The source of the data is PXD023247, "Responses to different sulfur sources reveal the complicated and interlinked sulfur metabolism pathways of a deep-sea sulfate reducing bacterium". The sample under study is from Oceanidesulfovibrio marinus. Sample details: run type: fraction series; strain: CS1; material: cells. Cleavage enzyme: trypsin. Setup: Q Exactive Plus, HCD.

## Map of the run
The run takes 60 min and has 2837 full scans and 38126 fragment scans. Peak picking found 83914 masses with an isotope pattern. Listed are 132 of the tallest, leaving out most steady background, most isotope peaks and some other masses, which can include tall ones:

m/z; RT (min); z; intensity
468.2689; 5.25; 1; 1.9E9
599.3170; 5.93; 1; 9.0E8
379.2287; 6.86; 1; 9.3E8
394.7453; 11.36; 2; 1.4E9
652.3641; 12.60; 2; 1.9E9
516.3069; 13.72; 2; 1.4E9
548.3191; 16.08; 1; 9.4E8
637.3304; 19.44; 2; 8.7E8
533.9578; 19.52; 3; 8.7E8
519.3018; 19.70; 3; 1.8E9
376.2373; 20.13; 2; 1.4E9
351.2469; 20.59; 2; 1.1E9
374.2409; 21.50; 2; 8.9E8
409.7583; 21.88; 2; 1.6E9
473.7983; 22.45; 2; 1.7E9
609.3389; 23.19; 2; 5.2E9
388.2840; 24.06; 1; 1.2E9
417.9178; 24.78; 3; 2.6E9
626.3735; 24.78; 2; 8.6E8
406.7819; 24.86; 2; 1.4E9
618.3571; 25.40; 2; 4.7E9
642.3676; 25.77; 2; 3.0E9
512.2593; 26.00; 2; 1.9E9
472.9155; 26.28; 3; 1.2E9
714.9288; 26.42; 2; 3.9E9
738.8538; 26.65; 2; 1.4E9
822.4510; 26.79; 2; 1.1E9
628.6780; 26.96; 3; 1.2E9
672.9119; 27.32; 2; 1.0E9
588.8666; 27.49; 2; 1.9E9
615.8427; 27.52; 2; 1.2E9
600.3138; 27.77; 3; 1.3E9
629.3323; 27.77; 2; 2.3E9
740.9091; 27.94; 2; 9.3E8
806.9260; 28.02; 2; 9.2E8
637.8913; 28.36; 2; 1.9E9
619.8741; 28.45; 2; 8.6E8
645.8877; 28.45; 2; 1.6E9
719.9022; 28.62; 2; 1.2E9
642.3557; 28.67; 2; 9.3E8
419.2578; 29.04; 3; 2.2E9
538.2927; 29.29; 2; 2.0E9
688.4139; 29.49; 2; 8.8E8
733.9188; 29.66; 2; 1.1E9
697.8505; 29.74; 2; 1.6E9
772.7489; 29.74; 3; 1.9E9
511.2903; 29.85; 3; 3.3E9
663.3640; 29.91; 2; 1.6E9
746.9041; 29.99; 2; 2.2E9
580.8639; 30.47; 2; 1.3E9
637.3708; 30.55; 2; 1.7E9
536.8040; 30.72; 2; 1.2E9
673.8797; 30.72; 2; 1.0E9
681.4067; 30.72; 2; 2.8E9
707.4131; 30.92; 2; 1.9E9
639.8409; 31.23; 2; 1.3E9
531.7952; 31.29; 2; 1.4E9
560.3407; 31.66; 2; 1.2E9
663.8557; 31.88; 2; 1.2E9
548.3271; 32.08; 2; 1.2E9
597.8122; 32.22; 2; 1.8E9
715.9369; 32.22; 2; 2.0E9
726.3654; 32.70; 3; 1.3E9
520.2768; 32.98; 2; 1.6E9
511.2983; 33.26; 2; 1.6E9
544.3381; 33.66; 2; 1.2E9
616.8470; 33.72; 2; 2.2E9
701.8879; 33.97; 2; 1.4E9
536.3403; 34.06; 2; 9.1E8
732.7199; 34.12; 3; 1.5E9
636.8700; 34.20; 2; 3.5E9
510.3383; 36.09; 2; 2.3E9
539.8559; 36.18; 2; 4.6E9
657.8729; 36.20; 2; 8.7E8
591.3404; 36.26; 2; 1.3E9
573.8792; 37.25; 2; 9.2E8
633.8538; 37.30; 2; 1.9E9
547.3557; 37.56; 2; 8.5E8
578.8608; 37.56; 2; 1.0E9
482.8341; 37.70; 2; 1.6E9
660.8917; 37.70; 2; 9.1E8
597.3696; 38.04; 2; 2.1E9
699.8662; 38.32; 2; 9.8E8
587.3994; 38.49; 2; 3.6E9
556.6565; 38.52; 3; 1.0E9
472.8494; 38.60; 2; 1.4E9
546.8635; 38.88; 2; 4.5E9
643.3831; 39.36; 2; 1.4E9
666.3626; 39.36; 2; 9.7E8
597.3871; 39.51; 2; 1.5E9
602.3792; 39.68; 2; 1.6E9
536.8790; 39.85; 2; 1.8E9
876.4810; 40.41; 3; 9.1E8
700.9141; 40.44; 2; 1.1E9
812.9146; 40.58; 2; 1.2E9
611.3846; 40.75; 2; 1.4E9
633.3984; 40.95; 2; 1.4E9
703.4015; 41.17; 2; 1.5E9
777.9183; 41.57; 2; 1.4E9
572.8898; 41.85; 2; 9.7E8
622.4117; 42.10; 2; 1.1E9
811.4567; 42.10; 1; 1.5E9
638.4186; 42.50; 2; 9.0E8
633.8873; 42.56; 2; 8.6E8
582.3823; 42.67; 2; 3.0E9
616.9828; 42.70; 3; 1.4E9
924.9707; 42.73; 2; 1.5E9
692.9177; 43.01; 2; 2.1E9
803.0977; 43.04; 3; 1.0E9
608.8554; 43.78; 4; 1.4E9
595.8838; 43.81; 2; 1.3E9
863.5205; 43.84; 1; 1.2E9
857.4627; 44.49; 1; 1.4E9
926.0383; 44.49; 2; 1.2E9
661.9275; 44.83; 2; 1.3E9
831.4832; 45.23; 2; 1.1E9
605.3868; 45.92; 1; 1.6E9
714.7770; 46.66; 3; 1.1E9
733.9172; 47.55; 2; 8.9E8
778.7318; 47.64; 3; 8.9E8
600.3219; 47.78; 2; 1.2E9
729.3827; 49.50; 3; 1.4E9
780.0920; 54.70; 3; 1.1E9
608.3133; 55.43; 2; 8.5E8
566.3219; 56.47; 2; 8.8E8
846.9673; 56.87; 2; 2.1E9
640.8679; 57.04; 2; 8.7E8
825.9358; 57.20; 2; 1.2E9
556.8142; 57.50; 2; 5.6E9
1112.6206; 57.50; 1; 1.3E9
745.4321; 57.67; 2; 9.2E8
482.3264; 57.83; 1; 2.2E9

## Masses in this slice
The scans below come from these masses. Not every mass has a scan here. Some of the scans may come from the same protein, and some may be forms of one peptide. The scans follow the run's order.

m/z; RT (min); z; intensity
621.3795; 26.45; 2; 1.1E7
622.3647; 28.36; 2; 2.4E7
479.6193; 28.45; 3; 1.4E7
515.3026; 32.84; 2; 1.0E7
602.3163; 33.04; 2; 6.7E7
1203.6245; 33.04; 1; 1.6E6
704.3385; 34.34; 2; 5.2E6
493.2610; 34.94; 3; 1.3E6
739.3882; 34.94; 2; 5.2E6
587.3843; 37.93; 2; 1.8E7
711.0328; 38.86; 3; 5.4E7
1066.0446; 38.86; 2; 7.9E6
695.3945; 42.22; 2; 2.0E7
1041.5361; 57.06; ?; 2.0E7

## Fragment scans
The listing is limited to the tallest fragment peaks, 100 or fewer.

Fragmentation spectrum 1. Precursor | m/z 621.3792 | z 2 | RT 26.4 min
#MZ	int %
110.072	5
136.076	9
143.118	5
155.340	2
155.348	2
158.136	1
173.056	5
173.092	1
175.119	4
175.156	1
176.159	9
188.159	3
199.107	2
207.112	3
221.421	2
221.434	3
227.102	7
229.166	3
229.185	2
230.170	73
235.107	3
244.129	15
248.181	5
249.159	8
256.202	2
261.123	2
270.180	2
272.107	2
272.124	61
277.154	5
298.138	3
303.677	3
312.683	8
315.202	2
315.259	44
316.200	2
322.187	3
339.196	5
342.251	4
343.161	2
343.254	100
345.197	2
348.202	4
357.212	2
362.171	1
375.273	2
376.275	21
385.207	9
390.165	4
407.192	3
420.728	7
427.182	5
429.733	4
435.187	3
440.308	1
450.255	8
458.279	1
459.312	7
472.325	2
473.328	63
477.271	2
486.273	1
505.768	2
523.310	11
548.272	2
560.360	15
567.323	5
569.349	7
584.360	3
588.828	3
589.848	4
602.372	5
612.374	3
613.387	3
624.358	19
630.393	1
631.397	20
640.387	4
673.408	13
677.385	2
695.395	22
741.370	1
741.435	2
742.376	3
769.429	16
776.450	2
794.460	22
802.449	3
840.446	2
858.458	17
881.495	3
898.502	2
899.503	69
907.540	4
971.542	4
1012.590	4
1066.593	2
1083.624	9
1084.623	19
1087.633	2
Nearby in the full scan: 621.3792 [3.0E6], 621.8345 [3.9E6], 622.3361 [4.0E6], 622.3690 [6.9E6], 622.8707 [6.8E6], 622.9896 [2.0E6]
Fragment assignments: y1 376.28 | y2 473.33 | y3 602.37 | y4 673.41 | y5 802.45 | y6 899.50 | y6 2+ 450.26 | b1 343.25 | b2 440.31 | b3 569.35 | b4 640.39 | b5 769.43 | y3-H2O 584.36 | y6-H2O 881.50 | a1 315.26 | a5 741.44 | parent-H2O 2+ 612.37 | PEA internal 298.14 | PEAE internal 427.18 | tag ion 230.17
Proposed sequence: [TMT6plex]-LPEAEPK[TMT6plex] [very high]
From: histidine kinase (prsK, A0A6P1ZAJ3)

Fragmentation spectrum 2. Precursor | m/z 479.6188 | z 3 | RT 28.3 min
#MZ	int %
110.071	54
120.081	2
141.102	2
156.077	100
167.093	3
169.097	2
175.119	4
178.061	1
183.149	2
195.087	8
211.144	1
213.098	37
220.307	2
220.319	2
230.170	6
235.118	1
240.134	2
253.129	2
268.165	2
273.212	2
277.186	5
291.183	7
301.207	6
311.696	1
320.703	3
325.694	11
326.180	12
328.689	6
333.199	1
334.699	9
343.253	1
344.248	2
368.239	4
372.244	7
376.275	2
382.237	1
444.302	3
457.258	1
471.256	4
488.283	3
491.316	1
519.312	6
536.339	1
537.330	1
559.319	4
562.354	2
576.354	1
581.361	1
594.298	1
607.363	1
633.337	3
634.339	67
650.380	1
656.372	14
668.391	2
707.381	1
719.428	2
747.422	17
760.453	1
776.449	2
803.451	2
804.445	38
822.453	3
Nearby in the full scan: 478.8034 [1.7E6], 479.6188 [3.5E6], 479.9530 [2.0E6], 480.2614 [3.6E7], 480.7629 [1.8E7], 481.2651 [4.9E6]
Fragment assignments: y1 175.12 | y4 488.28 | y5 559.32 | y6 656.37 | y6 2+ 328.69 | b1 343.25 | b2 444.30 | b3 581.36 | b3 2+ 291.18 | b4 668.39 | b4 2+ 334.70 | y4-NH3 471.26 | b4-H2O 650.38 | b4-H2O 2+ 325.69 | b5-H2O 2+ 382.24 | PAA internal 240.13 | imm. H 110.07 | tag ion 230.17
Proposed sequence: [TMT6plex]-ITHSLPAALER [very high]
From: Alcohol dehydrogenase (DQK91_20045, A0A6P1ZBU1)

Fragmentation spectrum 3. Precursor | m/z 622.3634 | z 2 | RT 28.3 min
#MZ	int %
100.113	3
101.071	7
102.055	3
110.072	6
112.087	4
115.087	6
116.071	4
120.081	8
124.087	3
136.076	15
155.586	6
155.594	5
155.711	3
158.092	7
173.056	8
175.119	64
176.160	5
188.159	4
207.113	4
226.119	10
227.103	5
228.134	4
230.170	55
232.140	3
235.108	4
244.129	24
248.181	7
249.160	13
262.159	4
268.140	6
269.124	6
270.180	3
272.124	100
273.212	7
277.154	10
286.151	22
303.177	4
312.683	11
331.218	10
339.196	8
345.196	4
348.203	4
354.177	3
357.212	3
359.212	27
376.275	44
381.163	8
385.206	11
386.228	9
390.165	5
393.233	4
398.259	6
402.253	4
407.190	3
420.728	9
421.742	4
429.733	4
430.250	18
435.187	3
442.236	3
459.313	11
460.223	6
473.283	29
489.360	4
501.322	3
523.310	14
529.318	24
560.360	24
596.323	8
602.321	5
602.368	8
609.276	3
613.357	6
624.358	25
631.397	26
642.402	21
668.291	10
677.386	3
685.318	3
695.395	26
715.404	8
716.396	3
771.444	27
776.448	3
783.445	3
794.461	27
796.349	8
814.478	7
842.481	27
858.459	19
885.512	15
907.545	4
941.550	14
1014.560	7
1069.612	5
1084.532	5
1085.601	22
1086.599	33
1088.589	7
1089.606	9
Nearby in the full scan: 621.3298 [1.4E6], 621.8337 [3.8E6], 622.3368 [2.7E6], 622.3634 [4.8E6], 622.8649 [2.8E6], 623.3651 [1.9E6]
Fragment assignments: y1 175.12 | y2 303.18 | y4 473.28 | y5 602.32 | y6 715.40 | y7 814.48 | y8 885.51 | b1 359.21 | b2 430.25 | b3 529.32 | b4 642.40 | b5 771.44 | b6 842.48 | b7 941.55 | b8 1069.61 | y1-NH3 158.09 | y2-NH3 286.15 | a1 331.22 | a3 501.32 | parent-H2O 2+ 613.36 | imm. Q 101.07 | imm. E 102.06 | imm. R-NH3 112.09 | tag ion 230.17
Proposed sequence: [TMT6plex]-EAVLEAVQR [very high]
From: Alcohol dehydrogenase (DQK91_20045, A0A6P1ZBU1)

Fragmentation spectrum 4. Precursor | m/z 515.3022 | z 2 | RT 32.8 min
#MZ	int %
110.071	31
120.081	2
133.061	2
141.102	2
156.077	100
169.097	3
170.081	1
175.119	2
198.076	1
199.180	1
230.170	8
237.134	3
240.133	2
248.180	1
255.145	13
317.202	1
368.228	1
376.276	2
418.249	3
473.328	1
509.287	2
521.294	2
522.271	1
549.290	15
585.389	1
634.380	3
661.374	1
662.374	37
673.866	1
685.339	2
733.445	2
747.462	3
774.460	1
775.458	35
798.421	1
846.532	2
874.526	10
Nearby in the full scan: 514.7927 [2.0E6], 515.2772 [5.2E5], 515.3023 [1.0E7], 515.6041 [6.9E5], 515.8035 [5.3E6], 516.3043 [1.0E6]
Fragment assignments: y1 156.08 | y2 255.15 | y3 368.23 | b1 317.20 | b2 418.25 | b3 549.29 | b4 662.37 | b5 775.46 | b6 874.53 | y2-H2O 237.13 | a3 521.29 | a4 634.38 | a5 747.46 | a6 846.53 | imm. H 110.07 | tag ion 230.17
Proposed sequence: [TMT6plex]-STMLLVH [very high]
From: Alpha/beta hydrolase (E8L03_12755, A0ABX6NGL7)

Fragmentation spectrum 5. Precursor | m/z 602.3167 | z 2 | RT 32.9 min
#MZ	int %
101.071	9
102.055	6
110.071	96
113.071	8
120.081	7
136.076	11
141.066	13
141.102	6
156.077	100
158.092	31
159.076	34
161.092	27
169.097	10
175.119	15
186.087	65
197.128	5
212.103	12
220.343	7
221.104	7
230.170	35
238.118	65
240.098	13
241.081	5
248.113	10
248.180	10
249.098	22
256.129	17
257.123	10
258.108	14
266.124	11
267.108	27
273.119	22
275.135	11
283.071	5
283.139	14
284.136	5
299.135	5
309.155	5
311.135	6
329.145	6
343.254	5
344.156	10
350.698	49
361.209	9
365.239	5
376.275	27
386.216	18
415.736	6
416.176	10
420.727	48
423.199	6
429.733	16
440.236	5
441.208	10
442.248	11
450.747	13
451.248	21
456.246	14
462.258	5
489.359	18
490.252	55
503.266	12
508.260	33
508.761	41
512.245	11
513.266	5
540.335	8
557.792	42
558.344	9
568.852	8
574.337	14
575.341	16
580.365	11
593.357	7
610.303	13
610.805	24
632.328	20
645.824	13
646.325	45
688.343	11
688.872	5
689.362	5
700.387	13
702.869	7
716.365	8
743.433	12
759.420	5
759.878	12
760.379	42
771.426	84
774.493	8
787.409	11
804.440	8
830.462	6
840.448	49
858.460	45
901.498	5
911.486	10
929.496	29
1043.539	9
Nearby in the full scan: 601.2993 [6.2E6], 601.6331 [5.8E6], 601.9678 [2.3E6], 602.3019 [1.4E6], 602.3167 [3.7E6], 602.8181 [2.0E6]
Fragment assignments: y2 161.09 | y3 275.14 | b1 361.21 | b2 490.25 | b4 700.39 | b5 771.43 | b6 858.46 | b7 929.50 | b8 1043.54 | y3-H2O 257.12 | y3-NH3 258.11 | y4-NH3 329.15 | y5-NH3 416.18 | b6-H2O 840.45 | b7-H2O 911.49 | a2 462.26 | a3 575.34 | a5 743.43 | a6 830.46 | a7 901.50 | PAS-H2O internal 238.12 | PAS internal 256.13 | SAN internal 273.12 | ASAN internal 344.16 | PASAN internal 441.21 | PASANA internal 512.25 | imm. E 102.06 | tag ion 230.17
Proposed sequence: [TMT6plex]-MELPASANAA [very high]
From: Alpha/beta hydrolase (E8L03_12755, A0ABX6NGL7)

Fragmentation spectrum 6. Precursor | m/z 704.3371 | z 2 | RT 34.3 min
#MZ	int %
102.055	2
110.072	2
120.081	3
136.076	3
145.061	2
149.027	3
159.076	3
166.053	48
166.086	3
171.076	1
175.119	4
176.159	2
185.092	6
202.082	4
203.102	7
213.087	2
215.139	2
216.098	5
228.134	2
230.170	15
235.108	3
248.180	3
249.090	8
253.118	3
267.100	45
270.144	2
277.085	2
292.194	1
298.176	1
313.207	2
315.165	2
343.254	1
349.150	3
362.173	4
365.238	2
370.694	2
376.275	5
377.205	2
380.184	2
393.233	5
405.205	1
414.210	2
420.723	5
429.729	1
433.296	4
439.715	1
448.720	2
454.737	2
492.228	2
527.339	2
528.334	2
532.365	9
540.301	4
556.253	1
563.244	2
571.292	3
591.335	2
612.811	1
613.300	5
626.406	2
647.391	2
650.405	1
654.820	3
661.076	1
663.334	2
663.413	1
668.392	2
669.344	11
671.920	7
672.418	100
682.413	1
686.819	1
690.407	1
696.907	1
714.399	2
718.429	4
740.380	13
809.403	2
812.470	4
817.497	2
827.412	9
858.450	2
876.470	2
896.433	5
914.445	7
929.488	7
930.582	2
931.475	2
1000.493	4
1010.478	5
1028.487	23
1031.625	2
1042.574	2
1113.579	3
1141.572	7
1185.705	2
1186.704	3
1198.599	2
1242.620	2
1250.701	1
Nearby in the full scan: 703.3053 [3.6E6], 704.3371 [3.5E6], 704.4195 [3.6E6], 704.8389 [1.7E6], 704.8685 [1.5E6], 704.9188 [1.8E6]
Fragment assignments: y1 166.05 | y2 267.10 | y3 380.18 | b1 393.23 | b2 540.30 | b3 669.34 | b4 740.38 | b5 827.41 | b6 914.45 | b7 1028.49 | b8 1141.57 | b9 1242.62 | y2-CH4SO 203.10 | y2-H2O 249.09 | y3-H2O 362.17 | y5-H2O 563.24 | b5-H2O 809.40 | b6-H2O 896.43 | b7-H2O 1010.48 | a1 365.24 | a7 1000.49 | a8 1113.58 | SNL internal 315.17 | imm. E 102.06 | imm. F 120.08 | imm. Y 136.08 | tag ion 230.17
Proposed sequence: [TMT6plex]-YFEASSNLTM[Oxidation] [very high]
From: Uncharacterized protein (DQK91_02230, A0A6P1ZN31)

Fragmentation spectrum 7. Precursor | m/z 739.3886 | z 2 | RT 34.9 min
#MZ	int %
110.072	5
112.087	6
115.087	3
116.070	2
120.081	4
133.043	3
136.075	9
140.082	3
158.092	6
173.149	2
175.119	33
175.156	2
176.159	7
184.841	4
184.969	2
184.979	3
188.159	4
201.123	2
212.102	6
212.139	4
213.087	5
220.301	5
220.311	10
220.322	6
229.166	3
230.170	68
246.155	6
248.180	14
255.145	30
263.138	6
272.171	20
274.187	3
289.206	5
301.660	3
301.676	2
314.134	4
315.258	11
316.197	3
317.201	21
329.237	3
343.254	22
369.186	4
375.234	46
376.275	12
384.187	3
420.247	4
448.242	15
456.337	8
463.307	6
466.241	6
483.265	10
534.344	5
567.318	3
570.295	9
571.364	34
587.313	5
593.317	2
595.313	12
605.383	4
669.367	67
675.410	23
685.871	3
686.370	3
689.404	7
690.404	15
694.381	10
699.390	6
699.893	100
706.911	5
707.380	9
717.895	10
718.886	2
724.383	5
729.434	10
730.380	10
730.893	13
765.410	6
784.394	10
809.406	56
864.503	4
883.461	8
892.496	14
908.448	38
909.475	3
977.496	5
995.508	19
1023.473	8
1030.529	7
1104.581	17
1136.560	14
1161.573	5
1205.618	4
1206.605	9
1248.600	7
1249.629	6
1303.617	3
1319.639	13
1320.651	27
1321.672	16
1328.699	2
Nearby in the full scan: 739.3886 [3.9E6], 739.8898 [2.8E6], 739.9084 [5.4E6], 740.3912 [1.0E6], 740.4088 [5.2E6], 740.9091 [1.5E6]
Fragment assignments: y1 175.12 | y2 272.17 | y4 483.27 | y5 570.30 | y6 669.37 | y7 784.39 | y8 883.46 | y9 1030.53 | y10 1161.57 | b1 317.20 | b2 448.24 | b3 595.31 | b4 694.38 | b5 809.41 | b7 995.51 | b9 1206.61 | y1-NH3 158.09 | y2-NH3 255.15 | y3-NH3 369.19 | y4-NH3 466.24 | y7-NH3 2+ 384.19 | b7-H2O 977.50 | a1 289.21 | a2 420.25 | a3 567.32 | parent-H2O 2+ 730.38 | imm. R-NH3 112.09 | imm. F 120.08 | tag ion 230.17
Proposed sequence: [TMT6plex]-SMFVDVSPNPR [very high]
From: Alcohol dehydrogenase (DQK91_20045, A0A6P1ZBU1)

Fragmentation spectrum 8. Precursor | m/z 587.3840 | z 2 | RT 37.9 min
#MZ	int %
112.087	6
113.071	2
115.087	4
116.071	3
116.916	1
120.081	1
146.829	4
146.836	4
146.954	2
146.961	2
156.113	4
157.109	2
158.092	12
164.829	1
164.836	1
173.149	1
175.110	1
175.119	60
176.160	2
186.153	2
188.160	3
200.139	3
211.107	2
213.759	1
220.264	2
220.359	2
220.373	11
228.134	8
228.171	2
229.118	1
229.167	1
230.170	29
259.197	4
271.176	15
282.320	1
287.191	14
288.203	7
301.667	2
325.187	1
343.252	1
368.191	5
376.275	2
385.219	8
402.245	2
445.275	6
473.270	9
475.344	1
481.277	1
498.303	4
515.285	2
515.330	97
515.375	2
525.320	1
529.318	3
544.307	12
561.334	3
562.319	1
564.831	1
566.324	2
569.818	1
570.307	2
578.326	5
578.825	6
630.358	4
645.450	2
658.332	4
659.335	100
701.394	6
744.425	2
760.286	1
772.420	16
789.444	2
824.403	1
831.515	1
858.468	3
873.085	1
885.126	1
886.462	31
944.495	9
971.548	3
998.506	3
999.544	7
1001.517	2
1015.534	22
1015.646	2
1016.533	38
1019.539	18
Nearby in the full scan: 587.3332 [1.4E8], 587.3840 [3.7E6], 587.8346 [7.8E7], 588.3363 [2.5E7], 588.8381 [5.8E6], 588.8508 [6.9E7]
Fragment assignments: no assignments
Proposed sequence: no reliable match
Seems to contain ions of: [TMT6plex]-GWADLNLR (2+, m/z 587.33): y1 175.12 | y2 288.20 | y3 402.25 | b2 473.27 | y4 515.33 | b3 544.31 | y5 630.36 | b4 659.34 | y6 701.39 | b5 772.42 | b6 886.46 | b7 999.54

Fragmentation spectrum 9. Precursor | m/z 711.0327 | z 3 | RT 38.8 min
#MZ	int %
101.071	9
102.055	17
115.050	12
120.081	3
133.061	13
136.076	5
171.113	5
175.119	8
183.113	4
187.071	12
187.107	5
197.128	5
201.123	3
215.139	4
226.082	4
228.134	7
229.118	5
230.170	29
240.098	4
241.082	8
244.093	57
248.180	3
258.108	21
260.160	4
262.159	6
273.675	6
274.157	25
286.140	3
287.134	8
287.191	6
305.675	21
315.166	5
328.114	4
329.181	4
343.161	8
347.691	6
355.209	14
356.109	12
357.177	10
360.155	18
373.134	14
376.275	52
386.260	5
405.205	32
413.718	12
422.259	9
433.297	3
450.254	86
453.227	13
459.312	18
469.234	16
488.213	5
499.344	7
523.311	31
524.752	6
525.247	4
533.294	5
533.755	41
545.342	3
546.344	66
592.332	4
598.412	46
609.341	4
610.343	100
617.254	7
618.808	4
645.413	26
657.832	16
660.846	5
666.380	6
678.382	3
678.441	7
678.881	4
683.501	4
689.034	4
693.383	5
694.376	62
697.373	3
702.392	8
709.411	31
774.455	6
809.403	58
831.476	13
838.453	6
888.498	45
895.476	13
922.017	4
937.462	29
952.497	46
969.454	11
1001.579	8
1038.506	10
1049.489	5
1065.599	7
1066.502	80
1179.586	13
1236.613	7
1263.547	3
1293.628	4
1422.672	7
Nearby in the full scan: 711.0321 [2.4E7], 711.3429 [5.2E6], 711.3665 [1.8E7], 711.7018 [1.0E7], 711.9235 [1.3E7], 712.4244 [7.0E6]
Fragment assignments: y1 376.28 | y2 523.31 | y2 2+ 262.16 | y3 610.34 | y3 2+ 305.68 | y4 709.41 | y4 2+ 355.21 | y5 838.45 | y6 895.48 | y7 952.50 | y8 2+ 533.29 | b1 287.19 | b2 450.25 | b4 694.38 | b5 809.40 | b6 937.46 | b7 1066.50 | b8 1179.59 | b9 1236.61 | b10 1293.63 | b11 1422.67 | y2-CH4SO 459.31 | y3-CH4SO 546.34 | y3-H2O 592.33 | y3-CH4SO 2+ 273.68 | y4-CH4SO 645.41 | y5-CH4SO 774.46 | y6-CH4SO 831.48 | y7-CH4SO 888.50 | y8-CH4SO 1001.58 | a2 422.26 | a4 666.38 | a7 1038.51 | GG internal 115.05 | IG internal 171.11 | GE internal 187.07 | VS internal 187.11 | EV-CO internal 201.12 | IGG internal 228.13 | EV internal 229.12 | QE-H2O internal 240.10 | DQ internal 244.09 | QE internal 258.11 | GEV internal 286.14 | GGEV internal 343.16 | EIGG internal 357.18 | PFD internal 360.16 | DQE internal 373.13 | PFDQ internal 488.21 | PFDQE internal 617.25 | imm. Q 101.07 | imm. E 102.06 | imm. F 120.08 | imm. Y 136.08 | tag ion 230.17
Proposed sequence: [TMT6plex]-GYPFDQEIGGEVSM[Oxidation]K[TMT6plex] [very high]
From: Uncharacterized protein (DQK91_02230, A0A6P1ZN31)

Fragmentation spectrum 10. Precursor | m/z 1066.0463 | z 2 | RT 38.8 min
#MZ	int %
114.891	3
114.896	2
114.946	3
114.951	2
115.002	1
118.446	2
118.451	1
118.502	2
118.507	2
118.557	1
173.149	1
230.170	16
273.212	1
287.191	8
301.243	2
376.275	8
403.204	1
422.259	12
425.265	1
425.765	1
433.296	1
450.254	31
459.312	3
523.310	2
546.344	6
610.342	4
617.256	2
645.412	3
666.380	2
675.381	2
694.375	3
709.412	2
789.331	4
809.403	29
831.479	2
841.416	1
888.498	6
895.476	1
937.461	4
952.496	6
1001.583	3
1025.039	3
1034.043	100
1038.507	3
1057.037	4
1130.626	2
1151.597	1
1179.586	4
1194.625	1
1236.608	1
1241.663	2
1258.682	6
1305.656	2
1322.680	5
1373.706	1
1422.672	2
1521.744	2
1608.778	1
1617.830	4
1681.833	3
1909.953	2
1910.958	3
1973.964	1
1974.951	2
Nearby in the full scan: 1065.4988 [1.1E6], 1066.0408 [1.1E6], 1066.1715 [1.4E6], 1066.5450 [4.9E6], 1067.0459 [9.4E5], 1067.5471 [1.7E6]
Same neutral mass as scan 9, at another charge and at about the same time. Shared peaks include that scan's b9, b11, y1, y2, y3, y4, y6 and y7.
Fragment assignments: y1 376.28 | y2 523.31 | y3 610.34 | y4 709.41 | y6 895.48 | y7 952.50 | y9 1194.63 | y10 1322.68 | y13 1681.83 | y13 2+ 841.42 | b1 287.19 | b2 450.25 | b4 694.38 | b5 809.40 | b6 937.46 | b8 1179.59 | b9 1236.61 | b11 1422.67 | b12 1521.74 | b13 1608.78 | y2-CH4SO 459.31 | y3-CH4SO 546.34 | y4-CH4SO 645.41 | y6-CH4SO 831.48 | y7-CH4SO 888.50 | y8-CH4SO 1001.58 | y9-CH4SO 1130.63 | y10-CH4SO 1258.68 | y10-NH3 1305.66 | y11-CH4SO 1373.71 | y13-CH4SO 1617.83 | a2 422.26 | a4 666.38 | a8 1151.60 | parent-CH4SO 2+ 1034.04 | parent-H2O 2+ 1057.04 | PFDQE internal 617.26 | tag ion 230.17
Proposed sequence: [TMT6plex]-GYPFDQEIGGEVSM[Oxidation]K[TMT6plex] [very high]
From: Uncharacterized protein (DQK91_02230, A0A6P1ZN31)

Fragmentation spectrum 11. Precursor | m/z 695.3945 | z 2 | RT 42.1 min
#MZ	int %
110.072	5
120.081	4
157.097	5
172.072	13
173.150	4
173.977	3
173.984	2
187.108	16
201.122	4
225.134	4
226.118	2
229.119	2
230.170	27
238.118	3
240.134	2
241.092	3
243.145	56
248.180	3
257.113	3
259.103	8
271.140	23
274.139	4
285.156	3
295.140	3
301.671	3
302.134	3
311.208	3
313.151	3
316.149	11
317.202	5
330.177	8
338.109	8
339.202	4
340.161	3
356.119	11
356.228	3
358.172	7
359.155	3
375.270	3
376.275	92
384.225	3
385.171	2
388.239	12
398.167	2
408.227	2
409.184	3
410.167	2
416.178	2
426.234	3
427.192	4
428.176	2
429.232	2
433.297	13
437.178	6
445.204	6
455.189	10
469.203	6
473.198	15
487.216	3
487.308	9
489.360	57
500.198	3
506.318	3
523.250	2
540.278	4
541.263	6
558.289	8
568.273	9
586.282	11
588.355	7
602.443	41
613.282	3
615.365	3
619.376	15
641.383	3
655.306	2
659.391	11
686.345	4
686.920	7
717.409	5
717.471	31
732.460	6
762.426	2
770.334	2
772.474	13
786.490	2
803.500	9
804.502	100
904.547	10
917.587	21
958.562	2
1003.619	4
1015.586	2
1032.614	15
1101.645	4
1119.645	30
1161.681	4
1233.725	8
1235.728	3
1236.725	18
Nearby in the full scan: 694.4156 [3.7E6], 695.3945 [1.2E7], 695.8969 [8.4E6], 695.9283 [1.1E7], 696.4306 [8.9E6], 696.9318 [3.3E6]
Fragment assignments: y1 376.28 | y2 489.36 | y3 602.44 | y4 717.47 | y5 804.50 | y6 917.59 | y7 1032.61 | y8 1119.65 | b3 172.07 | b4 271.14 | b5 358.17 | b6 473.20 | b7 586.28 | y5-H2O 786.49 | y7-NH3 1015.59 | y8-H2O 1101.65 | b5-H2O 340.16 | b6-H2O 455.19 | b7-H2O 568.27 | b8-H2O 655.31 | b9-H2O 770.33 | a4 243.15 | a5 330.18 | a6 445.20 | a7 558.29 | GV internal 157.10 | VS internal 187.11 | IS internal 201.12 | DI internal 229.12 | VSD internal 302.13 | SDI internal 316.15 | GVSD internal 359.16 | ISDL internal 429.23 | tag ion 230.17
Proposed sequence: GGGVSDISDLLK[TMT6plex] [very high]
From: Uncharacterized protein (DQK91_02230, A0A6P1ZN31)

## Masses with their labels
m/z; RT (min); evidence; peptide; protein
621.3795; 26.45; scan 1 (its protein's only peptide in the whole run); [TMT6plex]-LPEAEPK[TMT6plex]; prsK (rests on one peptide)
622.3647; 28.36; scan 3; [TMT6plex]-EAVLEAVQR; Alcohol dehydrogenase (A0A6P1ZBU1)
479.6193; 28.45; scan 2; [TMT6plex]-ITHSLPAALER; Alcohol dehydrogenase (A0A6P1ZBU1)
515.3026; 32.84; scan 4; [TMT6plex]-STMLLVH; Alpha/beta hydrolase (A0ABX6NGL7)
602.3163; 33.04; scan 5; [TMT6plex]-MELPASANAA; Alpha/beta hydrolase (A0ABX6NGL7)
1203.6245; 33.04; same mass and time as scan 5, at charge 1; [TMT6plex]-MELPASANAA; Alpha/beta hydrolase (A0ABX6NGL7)
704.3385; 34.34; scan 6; [TMT6plex]-YFEASSNLTM[Oxidation]; Uncharacterized protein (A0A6P1ZN31)
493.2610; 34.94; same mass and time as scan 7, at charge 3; [TMT6plex]-SMFVDVSPNPR; Alcohol dehydrogenase (A0A6P1ZBU1)
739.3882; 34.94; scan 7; [TMT6plex]-SMFVDVSPNPR; Alcohol dehydrogenase (A0A6P1ZBU1)
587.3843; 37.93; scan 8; unassigned; -
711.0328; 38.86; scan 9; [TMT6plex]-GYPFDQEIGGEVSM[Oxidation]K[TMT6plex]; Uncharacterized protein (A0A6P1ZN31)
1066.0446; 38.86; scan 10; [TMT6plex]-GYPFDQEIGGEVSM[Oxidation]K[TMT6plex]; Uncharacterized protein (A0A6P1ZN31)
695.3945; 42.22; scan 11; GGGVSDISDLLK[TMT6plex]; Uncharacterized protein (A0A6P1ZN31)
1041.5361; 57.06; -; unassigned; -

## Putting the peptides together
- Scans 2, 3 and 7: 3 peptides of Alcohol dehydrogenase (DQK91_20045, A0A6P1ZBU1). These scans cover residues 68-78, 228-238 and 327-335 of its 389 residues.
- Scans 4 and 5: 2 peptides of Alpha/beta hydrolase (E8L03_12755, A0ABX6NGL7). These scans cover residues 2-8 and 232-241 of its 241 residues.
- Scans 6, 9, 10 and 11: 3 peptides of Uncharacterized protein (DQK91_02230, A0A6P1ZN31). These scans cover residues 50-64, 81-90 and 106-117 of its 118 residues.